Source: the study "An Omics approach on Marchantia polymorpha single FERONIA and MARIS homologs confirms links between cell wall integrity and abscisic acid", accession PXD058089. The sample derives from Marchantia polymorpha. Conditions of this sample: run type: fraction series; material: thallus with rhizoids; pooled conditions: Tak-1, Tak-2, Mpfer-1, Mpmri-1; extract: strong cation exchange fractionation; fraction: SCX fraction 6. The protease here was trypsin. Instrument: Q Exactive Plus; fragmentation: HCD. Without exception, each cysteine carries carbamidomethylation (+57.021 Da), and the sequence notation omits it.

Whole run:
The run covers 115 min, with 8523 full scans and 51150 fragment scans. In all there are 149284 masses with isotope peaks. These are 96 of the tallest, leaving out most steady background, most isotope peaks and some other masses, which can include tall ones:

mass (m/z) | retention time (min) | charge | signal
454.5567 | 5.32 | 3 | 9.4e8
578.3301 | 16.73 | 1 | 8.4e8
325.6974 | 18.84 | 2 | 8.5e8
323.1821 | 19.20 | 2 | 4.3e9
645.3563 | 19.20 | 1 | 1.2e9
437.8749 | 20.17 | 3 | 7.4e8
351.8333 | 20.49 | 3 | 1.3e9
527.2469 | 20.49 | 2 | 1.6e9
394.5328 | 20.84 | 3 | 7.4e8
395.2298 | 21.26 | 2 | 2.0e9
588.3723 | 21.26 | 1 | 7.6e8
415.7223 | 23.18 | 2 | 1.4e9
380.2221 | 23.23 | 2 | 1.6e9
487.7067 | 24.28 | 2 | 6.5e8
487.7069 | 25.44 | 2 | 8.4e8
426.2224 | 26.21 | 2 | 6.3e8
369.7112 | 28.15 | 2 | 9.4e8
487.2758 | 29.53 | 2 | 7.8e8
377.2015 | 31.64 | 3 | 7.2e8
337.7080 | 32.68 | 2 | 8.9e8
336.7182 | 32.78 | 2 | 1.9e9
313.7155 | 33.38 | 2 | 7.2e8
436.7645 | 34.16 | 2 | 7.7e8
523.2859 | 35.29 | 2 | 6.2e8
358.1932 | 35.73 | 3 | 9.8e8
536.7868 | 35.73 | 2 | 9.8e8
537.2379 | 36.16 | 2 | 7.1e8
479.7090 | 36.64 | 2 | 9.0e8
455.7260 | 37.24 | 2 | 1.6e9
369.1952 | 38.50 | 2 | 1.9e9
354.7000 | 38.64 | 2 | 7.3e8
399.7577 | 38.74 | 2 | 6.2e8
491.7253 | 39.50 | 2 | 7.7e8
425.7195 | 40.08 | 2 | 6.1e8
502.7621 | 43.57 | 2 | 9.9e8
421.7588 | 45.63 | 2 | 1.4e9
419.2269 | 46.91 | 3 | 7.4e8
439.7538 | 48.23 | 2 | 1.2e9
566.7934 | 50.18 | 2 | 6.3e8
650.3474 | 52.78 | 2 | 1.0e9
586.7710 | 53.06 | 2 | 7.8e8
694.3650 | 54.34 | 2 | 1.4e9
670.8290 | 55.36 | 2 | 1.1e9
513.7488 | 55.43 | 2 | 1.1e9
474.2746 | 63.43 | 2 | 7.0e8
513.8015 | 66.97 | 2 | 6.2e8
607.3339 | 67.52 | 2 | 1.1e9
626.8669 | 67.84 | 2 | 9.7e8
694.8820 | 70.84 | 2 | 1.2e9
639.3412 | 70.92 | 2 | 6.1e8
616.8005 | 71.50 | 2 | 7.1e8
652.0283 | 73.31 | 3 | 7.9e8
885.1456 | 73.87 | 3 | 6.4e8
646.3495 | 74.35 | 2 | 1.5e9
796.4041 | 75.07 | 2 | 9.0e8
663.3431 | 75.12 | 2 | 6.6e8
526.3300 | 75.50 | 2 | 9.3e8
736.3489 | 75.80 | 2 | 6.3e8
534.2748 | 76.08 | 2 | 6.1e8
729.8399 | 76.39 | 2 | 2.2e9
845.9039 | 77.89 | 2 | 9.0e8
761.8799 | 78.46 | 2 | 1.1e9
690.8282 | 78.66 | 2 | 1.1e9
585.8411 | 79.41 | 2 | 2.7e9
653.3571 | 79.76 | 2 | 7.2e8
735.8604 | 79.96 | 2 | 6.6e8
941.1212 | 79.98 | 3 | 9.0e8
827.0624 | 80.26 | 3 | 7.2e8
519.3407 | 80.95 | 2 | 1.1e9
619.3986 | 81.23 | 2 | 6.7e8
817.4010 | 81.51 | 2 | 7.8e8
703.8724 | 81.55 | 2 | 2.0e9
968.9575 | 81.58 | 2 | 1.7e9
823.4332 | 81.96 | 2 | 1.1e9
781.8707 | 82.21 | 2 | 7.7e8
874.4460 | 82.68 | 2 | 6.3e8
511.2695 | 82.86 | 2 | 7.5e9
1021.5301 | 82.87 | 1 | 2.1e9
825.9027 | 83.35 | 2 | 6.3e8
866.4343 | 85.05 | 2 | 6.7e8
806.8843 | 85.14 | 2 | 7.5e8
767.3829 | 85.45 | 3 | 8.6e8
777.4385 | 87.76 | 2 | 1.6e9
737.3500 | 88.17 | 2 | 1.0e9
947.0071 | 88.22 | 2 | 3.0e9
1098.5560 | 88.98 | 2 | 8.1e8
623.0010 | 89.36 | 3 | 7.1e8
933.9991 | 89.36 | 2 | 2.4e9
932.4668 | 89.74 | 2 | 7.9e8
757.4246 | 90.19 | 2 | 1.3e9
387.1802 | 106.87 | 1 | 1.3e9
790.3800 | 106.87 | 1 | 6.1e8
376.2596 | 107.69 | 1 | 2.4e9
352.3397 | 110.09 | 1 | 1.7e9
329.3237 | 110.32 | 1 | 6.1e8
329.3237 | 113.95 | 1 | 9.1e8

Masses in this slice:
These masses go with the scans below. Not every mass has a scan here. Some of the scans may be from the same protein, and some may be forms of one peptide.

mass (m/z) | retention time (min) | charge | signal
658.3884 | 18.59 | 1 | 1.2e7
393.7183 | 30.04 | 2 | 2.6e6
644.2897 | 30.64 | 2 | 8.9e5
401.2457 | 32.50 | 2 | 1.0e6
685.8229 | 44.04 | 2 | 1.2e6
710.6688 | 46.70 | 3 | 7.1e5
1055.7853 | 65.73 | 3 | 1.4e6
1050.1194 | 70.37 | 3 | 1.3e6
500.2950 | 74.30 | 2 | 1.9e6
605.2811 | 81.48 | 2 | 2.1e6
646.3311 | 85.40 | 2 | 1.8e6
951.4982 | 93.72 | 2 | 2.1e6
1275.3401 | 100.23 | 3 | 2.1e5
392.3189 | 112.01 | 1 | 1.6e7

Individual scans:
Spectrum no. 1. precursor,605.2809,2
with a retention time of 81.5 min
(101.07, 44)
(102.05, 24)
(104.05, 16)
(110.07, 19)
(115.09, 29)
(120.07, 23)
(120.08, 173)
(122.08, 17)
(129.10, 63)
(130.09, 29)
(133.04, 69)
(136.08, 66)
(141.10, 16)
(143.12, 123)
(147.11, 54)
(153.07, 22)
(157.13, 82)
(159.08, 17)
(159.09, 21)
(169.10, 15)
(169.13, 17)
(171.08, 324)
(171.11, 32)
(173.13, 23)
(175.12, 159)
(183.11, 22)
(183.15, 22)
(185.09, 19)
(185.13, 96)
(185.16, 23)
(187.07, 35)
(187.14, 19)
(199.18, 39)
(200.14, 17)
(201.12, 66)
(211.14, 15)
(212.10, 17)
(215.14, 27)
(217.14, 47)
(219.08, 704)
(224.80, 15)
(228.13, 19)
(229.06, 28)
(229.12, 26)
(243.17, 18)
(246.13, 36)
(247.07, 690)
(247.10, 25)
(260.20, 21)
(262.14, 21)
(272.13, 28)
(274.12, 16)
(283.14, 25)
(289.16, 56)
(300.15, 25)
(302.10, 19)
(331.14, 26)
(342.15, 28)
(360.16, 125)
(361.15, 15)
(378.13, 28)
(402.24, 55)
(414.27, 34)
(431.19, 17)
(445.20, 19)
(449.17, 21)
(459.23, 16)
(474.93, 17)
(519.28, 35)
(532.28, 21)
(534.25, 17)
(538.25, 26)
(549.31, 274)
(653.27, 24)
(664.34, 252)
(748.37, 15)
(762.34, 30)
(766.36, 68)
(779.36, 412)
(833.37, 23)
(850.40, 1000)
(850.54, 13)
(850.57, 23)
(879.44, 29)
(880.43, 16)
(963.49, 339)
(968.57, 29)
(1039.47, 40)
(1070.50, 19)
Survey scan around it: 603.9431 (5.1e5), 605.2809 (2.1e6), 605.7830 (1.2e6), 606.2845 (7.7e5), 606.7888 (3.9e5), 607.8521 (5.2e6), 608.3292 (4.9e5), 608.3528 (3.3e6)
Fragment matches:
- M immonium, 104.05
- F immonium, 120.08
- int(IA-CO), 157.13
- int(AD-CO), 159.08
- y1, 175.12
- int(IA), 185.13
- int(AD), 187.07
- int(LN-CO), 200.14
- a2, 219.08
- int(LN), 228.13
- b2-H2O, 229.06
- b2, 247.07
- y2-NH3, 272.13
- y2, 289.16
- int(IAD), 300.15
- int(ADD), 302.10
- b3-H2O, 342.15
- b3, 360.16
- int(DDF), 378.13
- y3, 402.24
- b4, 431.19
- int(ADDF), 449.17
- y4-NH3, 532.28
- y4, 549.31
- y5, 664.34
- y6-NH3, 762.34
- y6, 779.36
- y7-NH3, 833.37
- y7, 850.40
- y8, 963.49
Candidate: DMIADDFLNR
Confidence: 0.99
Not ruled out: none in contention

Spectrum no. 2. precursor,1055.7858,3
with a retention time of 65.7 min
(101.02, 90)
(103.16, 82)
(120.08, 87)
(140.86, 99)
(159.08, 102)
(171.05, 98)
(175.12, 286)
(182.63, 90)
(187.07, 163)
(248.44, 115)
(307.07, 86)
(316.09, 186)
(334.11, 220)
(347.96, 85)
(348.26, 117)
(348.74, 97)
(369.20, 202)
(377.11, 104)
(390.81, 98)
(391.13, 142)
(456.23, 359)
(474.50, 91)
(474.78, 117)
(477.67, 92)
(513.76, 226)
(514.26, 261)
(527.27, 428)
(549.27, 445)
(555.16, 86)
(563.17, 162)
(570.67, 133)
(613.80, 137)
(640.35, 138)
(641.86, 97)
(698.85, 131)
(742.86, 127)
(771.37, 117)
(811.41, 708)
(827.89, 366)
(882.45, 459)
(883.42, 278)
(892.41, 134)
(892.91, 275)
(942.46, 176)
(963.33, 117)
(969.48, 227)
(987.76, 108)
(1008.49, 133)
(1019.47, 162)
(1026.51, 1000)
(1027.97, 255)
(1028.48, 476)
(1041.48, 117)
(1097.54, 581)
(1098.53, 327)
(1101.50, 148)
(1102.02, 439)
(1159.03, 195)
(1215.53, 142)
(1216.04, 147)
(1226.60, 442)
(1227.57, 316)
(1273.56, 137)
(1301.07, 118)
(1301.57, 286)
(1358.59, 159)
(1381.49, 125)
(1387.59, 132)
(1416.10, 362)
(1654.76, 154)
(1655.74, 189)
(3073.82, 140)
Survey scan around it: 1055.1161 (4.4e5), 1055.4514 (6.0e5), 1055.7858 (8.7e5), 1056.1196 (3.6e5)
Fragment matches:
- F immonium, 120.08
- a2, 159.08
- y1, 175.12
- b2, 187.07
- b3-H2O, 316.09
- b3, 334.11
- y3, 369.20
- int(M(+15.99)GGD), 377.11
- b4, 391.13
- y4, 456.23
- y11(2+), 513.76
- y11(2+) M+1, 514.26
- y5, 527.27
- y12(2+), 549.27
- b6, 563.17
- y13(2+), 613.80
- y6, 640.35
- y15(2+), 698.85
- y8, 811.41
- y19(2+), 827.89
- y9, 882.45
- y20-H2O(2+), 883.42
- y20(2+), 892.41
- y20(2+) M+1, 892.91
- b10, 963.33
- y10, 969.48
- y11-H2O, 1008.49
- y23-NH3(2+), 1019.47
- y11, 1026.51
- y23(2+), 1027.97
- y23(2+) M+1, 1028.48
- y12, 1097.54
- y24(2+), 1101.50
- y25(2+), 1159.03
- y26(2+), 1216.04
- y13, 1226.60
- y28(2+), 1301.57
- b14, 1381.49
- y30(2+), 1387.59
- y31(2+), 1416.10
- y19, 1654.76
Candidate: GEM(+15.99)GGDGNNN(+0.98)FGDVEGGGSGLEAGSAGNLASGHR selected as M+1
Confidence: 0.75
Not ruled out: GEM(+15.99)GGDGNN(+0.98)NFGDVEGGGSGLEAGSAGNLASGHR selected as M+1 - 0.10

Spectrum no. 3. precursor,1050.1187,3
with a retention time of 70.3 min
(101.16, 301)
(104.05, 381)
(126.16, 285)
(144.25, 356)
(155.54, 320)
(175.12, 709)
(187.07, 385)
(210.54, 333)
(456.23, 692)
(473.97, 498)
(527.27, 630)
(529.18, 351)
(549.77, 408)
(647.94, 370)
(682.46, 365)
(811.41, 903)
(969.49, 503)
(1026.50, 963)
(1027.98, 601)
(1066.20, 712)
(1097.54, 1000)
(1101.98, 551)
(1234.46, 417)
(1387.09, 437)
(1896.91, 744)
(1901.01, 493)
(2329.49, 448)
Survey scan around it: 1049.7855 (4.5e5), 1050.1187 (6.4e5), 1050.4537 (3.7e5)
Fragment matches:
- M immonium, 104.05
- y1, 175.12
- b2, 187.07
- y4, 456.23
- y5, 527.27
- b6-H2O, 529.18
- y8, 811.41
- y10, 969.49
- y11, 1026.50
- y23(2+), 1027.98
- y12, 1097.54
- y30(2+), 1387.09
Candidate: GEMGGDGNNNFGDVEGGGSGLEAGSAGNLASGHR selected as M+1
Confidence: 0.80
Not ruled out: other - 0.20

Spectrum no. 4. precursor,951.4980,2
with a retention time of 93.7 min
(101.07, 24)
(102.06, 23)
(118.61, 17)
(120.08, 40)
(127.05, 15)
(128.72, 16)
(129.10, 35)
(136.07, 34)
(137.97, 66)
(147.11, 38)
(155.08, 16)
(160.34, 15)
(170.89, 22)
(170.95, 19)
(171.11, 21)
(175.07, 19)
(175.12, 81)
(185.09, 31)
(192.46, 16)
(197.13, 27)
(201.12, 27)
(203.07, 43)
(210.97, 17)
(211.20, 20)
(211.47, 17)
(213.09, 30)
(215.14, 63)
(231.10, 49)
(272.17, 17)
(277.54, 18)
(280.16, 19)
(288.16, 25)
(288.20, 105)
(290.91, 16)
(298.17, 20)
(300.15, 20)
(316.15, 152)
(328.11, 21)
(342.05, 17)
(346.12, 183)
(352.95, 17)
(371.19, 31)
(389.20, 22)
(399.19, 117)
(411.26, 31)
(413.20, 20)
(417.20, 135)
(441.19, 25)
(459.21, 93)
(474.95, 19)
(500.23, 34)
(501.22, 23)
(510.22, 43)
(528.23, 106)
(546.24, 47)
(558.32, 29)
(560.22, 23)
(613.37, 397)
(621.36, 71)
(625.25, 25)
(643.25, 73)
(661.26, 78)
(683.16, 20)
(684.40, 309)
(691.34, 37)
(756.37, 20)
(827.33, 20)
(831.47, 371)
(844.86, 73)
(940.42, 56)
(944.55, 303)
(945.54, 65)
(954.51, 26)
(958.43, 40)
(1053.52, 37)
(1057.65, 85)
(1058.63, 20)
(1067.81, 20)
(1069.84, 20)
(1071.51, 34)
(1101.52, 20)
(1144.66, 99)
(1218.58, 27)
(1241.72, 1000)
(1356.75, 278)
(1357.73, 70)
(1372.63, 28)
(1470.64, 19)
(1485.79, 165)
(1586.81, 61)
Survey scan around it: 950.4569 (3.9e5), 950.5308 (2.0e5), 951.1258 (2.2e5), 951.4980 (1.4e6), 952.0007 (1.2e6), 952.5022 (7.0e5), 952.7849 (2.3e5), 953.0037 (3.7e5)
Fragment matches:
- E immonium, 102.06
- F immonium, 120.08
- a2, 175.07
- y1, 175.12
- int(PS), 185.09
- int(PV), 197.13
- int(SL), 201.12
- b2, 203.07
- int(DP), 213.09
- int(LT), 215.14
- int(TE), 231.10
- int(PSL-H2O), 280.16
- a3, 288.16
- y2, 288.20
- int(PSL), 298.17
- b3, 316.15
- int(TED-H2O), 328.11
- int(TED), 346.12
- a4, 389.20
- b4-H2O, 399.19
- int(PSLL), 411.26
- int(DPSL), 413.20
- b4, 417.20
- int(DLTE), 459.21
- b5-H2O, 528.23
- b5, 546.24
- int(PSLLF), 558.32
- y5, 613.37
- y11(2+), 621.36
- b6-H2O, 643.25
- b6, 661.26
- y6, 684.40
- b8-H2O, 827.33
- y7, 831.47
- b9-H2O, 940.42
- y8, 944.55
- b9, 958.43
- y9, 1057.65
- b10, 1071.51
- y10, 1144.66
- b11, 1218.58
- y11, 1241.72
- y12, 1356.75
- y13, 1485.79
Candidate: SDLTEDPSLLFAPVELR
Confidence: 0.99
Not ruled out: none in contention

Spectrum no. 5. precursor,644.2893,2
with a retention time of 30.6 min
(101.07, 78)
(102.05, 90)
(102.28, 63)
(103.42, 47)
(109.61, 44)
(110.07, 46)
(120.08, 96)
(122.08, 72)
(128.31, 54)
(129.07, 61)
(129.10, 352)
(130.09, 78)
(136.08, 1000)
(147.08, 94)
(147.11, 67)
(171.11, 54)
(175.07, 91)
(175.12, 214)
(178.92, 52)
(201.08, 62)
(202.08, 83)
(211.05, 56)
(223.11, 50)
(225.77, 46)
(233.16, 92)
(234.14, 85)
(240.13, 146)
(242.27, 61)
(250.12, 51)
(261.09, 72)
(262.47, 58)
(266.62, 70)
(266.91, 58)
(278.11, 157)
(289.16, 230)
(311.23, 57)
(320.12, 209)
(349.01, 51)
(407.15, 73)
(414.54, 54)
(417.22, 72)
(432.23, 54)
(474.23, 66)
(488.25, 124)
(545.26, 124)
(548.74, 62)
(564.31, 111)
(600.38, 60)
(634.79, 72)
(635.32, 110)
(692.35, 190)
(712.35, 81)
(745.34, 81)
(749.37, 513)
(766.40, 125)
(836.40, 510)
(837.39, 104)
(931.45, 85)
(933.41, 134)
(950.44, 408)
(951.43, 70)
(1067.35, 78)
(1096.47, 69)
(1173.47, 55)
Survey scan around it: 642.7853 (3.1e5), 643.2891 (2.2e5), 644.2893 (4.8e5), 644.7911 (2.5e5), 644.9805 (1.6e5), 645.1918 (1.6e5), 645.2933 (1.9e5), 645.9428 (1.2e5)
Fragment matches:
- Q immonium, 101.07
- F immonium, 120.08
- Y immonium, 136.08
- a2, 147.08
- b2, 175.07
- y1, 175.12
- int(NS), 202.08
- int(YN-CO), 250.12
- int(YN), 278.11
- y3, 289.16
- b3-H2O, 320.12
- y4, 417.22
- y5, 488.25
- y11-NH3(2+), 548.74
- y6, 635.32
- y7, 692.35
- y8, 749.37
- y9, 836.40
- y10-NH3, 933.41
- y10, 950.44
- y11-NH3, 1096.47
Candidate: SSYNSGGFAQGGR
Confidence: 0.99
Not ruled out: none in contention

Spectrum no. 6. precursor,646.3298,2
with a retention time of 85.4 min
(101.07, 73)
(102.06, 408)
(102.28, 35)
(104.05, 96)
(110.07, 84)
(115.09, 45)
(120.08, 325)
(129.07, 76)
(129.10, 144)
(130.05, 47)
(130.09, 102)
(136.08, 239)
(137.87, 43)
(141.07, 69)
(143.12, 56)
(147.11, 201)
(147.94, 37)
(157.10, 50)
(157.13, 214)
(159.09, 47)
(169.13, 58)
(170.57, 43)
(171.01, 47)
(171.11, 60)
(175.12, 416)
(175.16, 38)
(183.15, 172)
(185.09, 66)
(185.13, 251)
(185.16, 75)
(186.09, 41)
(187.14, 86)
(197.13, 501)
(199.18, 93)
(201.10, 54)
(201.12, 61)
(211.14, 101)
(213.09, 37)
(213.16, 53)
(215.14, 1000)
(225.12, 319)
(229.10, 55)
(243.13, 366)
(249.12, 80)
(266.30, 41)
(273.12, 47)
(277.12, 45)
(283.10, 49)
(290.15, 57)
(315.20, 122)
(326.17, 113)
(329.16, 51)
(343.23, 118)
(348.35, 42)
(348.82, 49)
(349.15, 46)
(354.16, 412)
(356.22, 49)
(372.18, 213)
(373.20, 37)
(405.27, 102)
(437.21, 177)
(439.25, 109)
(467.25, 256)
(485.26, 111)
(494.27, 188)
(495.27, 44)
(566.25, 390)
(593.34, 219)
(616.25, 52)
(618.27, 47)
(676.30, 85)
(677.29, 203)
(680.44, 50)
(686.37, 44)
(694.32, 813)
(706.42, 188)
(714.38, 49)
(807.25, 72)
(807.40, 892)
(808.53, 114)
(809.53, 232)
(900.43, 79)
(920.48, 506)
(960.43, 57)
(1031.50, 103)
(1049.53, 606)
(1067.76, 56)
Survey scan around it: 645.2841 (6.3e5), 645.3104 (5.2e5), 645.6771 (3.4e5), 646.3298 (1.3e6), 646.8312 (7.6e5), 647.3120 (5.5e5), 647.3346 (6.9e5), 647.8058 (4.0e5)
Fragment matches:
- Q immonium, 101.07
- a1, 102.06
- F immonium, 120.08
- y1, 175.12
- a2, 215.14
- b2-H2O, 225.12
- b2, 243.13
- int(EF-CO), 249.12
- y2-NH3, 273.12
- int(EF), 277.12
- y2, 290.15
- b3-H2O, 354.16
- int(IEL), 356.22
- b3, 372.18
- y3, 437.21
- b4-H2O, 467.25
- b4, 485.26
- y4, 566.25
- y5-H2O, 676.30
- y5-NH3, 677.29
- y5, 694.32
- y6, 807.40
- y7, 920.48
- y8, 1049.53
Candidate: EIELLQEFDR
Confidence: 0.99
Not ruled out: none in contention

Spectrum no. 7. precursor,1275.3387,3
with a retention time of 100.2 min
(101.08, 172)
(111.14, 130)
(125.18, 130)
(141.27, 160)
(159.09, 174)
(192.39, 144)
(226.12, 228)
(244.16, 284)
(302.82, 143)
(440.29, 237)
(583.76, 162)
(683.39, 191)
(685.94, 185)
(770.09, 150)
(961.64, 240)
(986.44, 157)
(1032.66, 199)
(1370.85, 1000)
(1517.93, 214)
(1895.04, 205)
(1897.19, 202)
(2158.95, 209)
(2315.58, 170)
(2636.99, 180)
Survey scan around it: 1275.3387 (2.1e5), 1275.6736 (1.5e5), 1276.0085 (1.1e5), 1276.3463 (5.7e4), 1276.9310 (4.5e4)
Fragment matches: -
Candidate: not identified

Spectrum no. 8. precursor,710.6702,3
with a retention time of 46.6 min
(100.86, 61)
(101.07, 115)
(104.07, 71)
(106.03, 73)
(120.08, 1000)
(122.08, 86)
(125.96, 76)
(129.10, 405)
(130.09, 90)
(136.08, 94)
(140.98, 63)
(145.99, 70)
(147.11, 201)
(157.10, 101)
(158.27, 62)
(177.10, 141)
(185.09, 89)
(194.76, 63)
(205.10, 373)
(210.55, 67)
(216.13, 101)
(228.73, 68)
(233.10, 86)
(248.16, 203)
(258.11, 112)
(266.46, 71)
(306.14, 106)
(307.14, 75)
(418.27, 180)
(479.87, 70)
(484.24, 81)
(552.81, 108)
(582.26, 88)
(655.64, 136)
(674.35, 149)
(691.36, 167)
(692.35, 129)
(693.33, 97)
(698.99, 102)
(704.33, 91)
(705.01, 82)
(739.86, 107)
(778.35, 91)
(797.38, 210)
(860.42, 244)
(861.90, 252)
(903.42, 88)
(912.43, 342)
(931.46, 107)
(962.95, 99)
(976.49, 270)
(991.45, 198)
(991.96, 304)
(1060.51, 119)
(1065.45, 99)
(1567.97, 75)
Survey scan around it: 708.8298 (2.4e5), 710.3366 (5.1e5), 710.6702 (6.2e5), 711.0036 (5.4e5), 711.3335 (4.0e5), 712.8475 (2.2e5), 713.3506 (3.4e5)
Fragment matches:
- F immonium, 120.08
- y1-H2O, 129.10
- y1-NH3, 130.09
- y1, 147.11
- a2, 177.10
- b2, 205.10
- int(SK), 216.13
- y2, 248.16
- b3, 306.14
- y4, 418.27
- y11(2+), 552.81
- y7, 691.36
- precursor-H2O(3+), 704.33
- y15(2+), 739.86
- y16(2+), 797.38
- y17(2+), 861.90
- y18-H2O(2+), 903.42
- y18(2+), 912.43
- y19(2+), 962.95
- y10, 976.49
- y20(2+), 991.45
- b20(2+), 991.96
Candidate: FGTTEDEGTSKGEVSADGITK selected as M+1
Confidence: 0.99
Not ruled out: none in contention

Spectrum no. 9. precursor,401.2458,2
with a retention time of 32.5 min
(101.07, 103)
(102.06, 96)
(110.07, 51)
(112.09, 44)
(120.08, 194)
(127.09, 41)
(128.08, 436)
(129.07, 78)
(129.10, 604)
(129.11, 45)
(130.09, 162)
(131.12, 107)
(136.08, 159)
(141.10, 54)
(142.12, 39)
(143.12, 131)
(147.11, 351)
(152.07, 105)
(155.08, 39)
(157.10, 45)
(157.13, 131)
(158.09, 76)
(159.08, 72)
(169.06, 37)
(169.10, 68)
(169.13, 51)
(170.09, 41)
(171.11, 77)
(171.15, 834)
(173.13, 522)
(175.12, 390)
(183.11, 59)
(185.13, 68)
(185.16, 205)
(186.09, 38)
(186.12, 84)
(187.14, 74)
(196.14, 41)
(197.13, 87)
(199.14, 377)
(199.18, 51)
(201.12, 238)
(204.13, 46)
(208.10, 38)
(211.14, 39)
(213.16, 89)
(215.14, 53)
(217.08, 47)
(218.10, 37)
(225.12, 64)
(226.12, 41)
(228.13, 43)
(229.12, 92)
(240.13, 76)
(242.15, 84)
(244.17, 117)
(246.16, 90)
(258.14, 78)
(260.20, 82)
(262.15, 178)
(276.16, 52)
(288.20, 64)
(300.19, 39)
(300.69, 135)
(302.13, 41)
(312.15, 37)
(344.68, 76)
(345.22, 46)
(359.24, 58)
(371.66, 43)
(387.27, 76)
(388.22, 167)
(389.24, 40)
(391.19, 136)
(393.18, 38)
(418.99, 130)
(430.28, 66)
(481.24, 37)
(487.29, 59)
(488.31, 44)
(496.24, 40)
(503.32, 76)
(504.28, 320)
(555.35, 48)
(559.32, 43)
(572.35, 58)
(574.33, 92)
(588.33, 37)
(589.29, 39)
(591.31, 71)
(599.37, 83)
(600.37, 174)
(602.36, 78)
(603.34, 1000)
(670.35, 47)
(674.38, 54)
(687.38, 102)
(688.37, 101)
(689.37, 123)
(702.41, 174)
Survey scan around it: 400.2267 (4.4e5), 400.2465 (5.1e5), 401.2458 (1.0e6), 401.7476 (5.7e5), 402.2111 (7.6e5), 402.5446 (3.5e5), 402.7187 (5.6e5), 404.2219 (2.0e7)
Fragment matches:
- E immonium, 102.06
- R-NH3 immonium, 112.09
- y1-NH3, 158.09
- a2, 171.15
- y1, 175.12
- b2, 199.14
- y2, 262.15
- y3, 391.19
- y4, 504.28
- y5, 603.34
- y6, 702.41
Candidate: VVVLESR
Confidence: 0.99
Not ruled out: none in contention

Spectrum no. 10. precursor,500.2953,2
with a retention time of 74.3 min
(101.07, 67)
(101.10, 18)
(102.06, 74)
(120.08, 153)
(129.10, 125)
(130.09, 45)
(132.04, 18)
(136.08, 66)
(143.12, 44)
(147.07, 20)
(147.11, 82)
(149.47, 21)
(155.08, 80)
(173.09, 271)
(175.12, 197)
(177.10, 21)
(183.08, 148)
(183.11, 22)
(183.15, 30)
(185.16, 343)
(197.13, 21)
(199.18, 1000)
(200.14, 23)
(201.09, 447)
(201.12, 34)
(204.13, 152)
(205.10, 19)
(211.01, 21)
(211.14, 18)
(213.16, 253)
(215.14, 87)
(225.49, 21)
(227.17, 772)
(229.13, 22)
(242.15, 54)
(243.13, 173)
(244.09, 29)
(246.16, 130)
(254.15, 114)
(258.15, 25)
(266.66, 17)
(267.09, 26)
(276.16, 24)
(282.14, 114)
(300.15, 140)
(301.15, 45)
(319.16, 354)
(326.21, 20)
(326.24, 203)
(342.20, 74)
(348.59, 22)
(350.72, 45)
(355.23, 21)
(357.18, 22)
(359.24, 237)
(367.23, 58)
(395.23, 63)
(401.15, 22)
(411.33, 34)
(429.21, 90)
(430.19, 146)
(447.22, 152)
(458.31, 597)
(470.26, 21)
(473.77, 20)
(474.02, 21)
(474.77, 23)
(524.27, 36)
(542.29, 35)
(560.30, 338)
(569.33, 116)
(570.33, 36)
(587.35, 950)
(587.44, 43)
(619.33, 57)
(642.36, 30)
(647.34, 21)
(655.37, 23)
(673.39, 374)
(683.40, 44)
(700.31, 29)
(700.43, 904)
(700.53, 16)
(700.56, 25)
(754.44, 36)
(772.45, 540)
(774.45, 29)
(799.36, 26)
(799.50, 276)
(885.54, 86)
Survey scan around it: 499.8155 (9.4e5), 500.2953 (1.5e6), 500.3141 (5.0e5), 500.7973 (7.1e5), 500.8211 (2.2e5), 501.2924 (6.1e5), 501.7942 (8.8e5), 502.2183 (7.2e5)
Fragment matches:
- a1, 102.06
- a2, 173.09
- y1, 175.12
- b2-H2O, 183.08
- int(VL-CO), 185.16
- b2, 201.09
- int(VL), 213.16
- int(LE-CO), 215.14
- y2-NH3, 229.13
- int(LE), 243.13
- y2, 246.16
- b3-H2O, 282.14
- b3, 300.15
- y6-NH3(2+), 342.20
- y6(2+), 350.72
- y3, 359.24
- b4-H2O, 395.23
- y4, 458.31
- b5-H2O, 524.27
- y5-H2O, 569.33
- y5, 587.35
- y6, 700.43
- y7, 799.50
Candidate: EAVLEVLAR
Confidence: 0.99
Not ruled out: none in contention

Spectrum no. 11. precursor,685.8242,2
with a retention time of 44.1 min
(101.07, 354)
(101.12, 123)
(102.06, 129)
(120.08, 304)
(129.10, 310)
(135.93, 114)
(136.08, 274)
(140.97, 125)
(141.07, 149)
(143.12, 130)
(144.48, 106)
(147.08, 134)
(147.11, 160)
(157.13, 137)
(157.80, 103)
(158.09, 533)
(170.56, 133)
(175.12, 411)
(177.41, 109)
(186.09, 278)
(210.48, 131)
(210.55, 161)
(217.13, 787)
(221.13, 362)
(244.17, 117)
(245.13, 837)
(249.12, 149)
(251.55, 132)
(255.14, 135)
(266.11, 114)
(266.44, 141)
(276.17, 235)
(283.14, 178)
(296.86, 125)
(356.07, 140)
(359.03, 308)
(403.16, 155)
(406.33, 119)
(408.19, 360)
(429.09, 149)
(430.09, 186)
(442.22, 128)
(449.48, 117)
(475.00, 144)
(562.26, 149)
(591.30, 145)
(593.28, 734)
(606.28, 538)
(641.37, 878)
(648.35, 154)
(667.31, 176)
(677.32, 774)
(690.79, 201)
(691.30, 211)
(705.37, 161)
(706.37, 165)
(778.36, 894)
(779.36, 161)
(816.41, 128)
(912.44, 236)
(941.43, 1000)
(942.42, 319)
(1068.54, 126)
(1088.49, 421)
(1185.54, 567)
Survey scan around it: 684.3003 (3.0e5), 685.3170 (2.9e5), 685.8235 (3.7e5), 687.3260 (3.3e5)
Fragment matches:
- E immonium, 102.06
- F immonium, 120.08
- Y immonium, 136.08
- a2, 158.09
- y1, 175.12
- b2, 186.09
- int(PF-CO), 217.13
- int(PF), 245.13
- a3, 255.14
- b3-NH3, 266.11
- y2, 276.17
- b3, 283.14
- int(PFY), 408.19
- b5, 593.28
- y6, 606.28
- y7, 677.32
- y8, 778.36
- y9, 941.43
- y10, 1088.49
- y11, 1185.54
Candidate: NAPFYTAGSGETR
Confidence: 0.90
Not ruled out: none in contention

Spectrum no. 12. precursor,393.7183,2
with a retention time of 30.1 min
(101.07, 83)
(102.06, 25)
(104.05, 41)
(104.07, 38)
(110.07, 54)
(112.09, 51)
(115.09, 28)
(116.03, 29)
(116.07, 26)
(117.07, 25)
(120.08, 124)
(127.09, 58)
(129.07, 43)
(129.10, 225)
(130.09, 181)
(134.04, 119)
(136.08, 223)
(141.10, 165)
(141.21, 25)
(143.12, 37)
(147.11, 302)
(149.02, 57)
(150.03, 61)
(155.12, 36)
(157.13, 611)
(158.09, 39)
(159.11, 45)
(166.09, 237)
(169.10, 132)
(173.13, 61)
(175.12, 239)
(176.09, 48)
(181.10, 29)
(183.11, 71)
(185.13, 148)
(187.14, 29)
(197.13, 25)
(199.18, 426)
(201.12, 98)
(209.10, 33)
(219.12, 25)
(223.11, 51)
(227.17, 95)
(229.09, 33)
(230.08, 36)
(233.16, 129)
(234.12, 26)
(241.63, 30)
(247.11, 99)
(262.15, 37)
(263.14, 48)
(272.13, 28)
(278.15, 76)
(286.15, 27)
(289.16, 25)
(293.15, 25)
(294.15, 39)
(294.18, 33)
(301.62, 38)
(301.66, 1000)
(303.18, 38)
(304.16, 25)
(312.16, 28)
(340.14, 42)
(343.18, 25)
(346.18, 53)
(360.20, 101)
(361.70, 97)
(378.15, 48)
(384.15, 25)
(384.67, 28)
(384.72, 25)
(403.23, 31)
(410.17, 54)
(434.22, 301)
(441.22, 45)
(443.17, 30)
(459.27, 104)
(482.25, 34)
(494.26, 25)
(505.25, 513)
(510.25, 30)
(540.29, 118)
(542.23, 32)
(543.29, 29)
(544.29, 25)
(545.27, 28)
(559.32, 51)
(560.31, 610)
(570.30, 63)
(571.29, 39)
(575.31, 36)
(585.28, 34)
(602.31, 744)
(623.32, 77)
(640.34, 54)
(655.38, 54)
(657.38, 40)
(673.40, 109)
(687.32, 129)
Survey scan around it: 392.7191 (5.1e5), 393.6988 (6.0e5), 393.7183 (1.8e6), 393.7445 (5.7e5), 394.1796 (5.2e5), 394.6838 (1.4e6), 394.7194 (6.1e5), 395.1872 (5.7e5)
Fragment matches: -
Candidate: none found

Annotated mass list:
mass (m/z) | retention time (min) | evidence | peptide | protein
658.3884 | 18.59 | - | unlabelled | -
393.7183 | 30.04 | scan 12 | unlabelled | -
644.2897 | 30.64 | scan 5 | SSYNSGGFAQGGR | DNA-repair protein Xrcc1 N-terminal domain-containing protein (A0AAF6BHW3)
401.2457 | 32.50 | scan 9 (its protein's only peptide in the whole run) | VVVLESR | Amine oxidase domain-containing protein (A0AAF6AS22) (rests on one peptide)
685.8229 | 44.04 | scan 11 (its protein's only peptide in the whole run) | NAPFYTAGSGETR | histone acetyltransferase (A0A176W5V0) (rests on one peptide)
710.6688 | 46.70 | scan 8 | FGTTEDEGTSKGEVSADGITK selected as M+1 | DNA-repair protein Xrcc1 N-terminal domain-containing protein (A0AAF6BHW3)
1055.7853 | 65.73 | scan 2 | GEM(+15.99)GGDGNNN(+0.98)FGDVEGGGSGLEAGSAGNLASGHR selected as M+1 (uncertain) | DNA-repair protein Xrcc1 N-terminal domain-containing protein (A0AAF6BHW3)
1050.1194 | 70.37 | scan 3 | GEMGGDGNNNFGDVEGGGSGLEAGSAGNLASGHR selected as M+1 (uncertain) | DNA-repair protein Xrcc1 N-terminal domain-containing protein (A0AAF6BHW3), if the peptide is right
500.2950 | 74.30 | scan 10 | EAVLEVLAR | DNA-repair protein Xrcc1 N-terminal domain-containing protein (A0AAF6BHW3)
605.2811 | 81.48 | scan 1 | DMIADDFLNR | DNA-repair protein Xrcc1 N-terminal domain-containing protein (A0AAF6BHW3)
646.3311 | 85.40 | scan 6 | EIELLQEFDR | DNA-repair protein Xrcc1 N-terminal domain-containing protein (A0AAF6BHW3)
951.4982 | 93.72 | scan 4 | SDLTEDPSLLFAPVELR | DNA-repair protein Xrcc1 N-terminal domain-containing protein (A0AAF6BHW3)
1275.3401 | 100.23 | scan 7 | unlabelled | -
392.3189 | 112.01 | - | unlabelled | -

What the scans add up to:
- Scans 1, 2, 4, 5, 6, 8 and 10: 7 peptides of DNA-repair protein Xrcc1 N-terminal domain-containing protein (Mp_5g13240, A0AAF6BHW3). These scans cover residues 676-713, 1718-1727, 1898-1906, 2021-2030, 2160-2172 and 2192-2225 of its 2257 residues. Scan 3 may belong here too.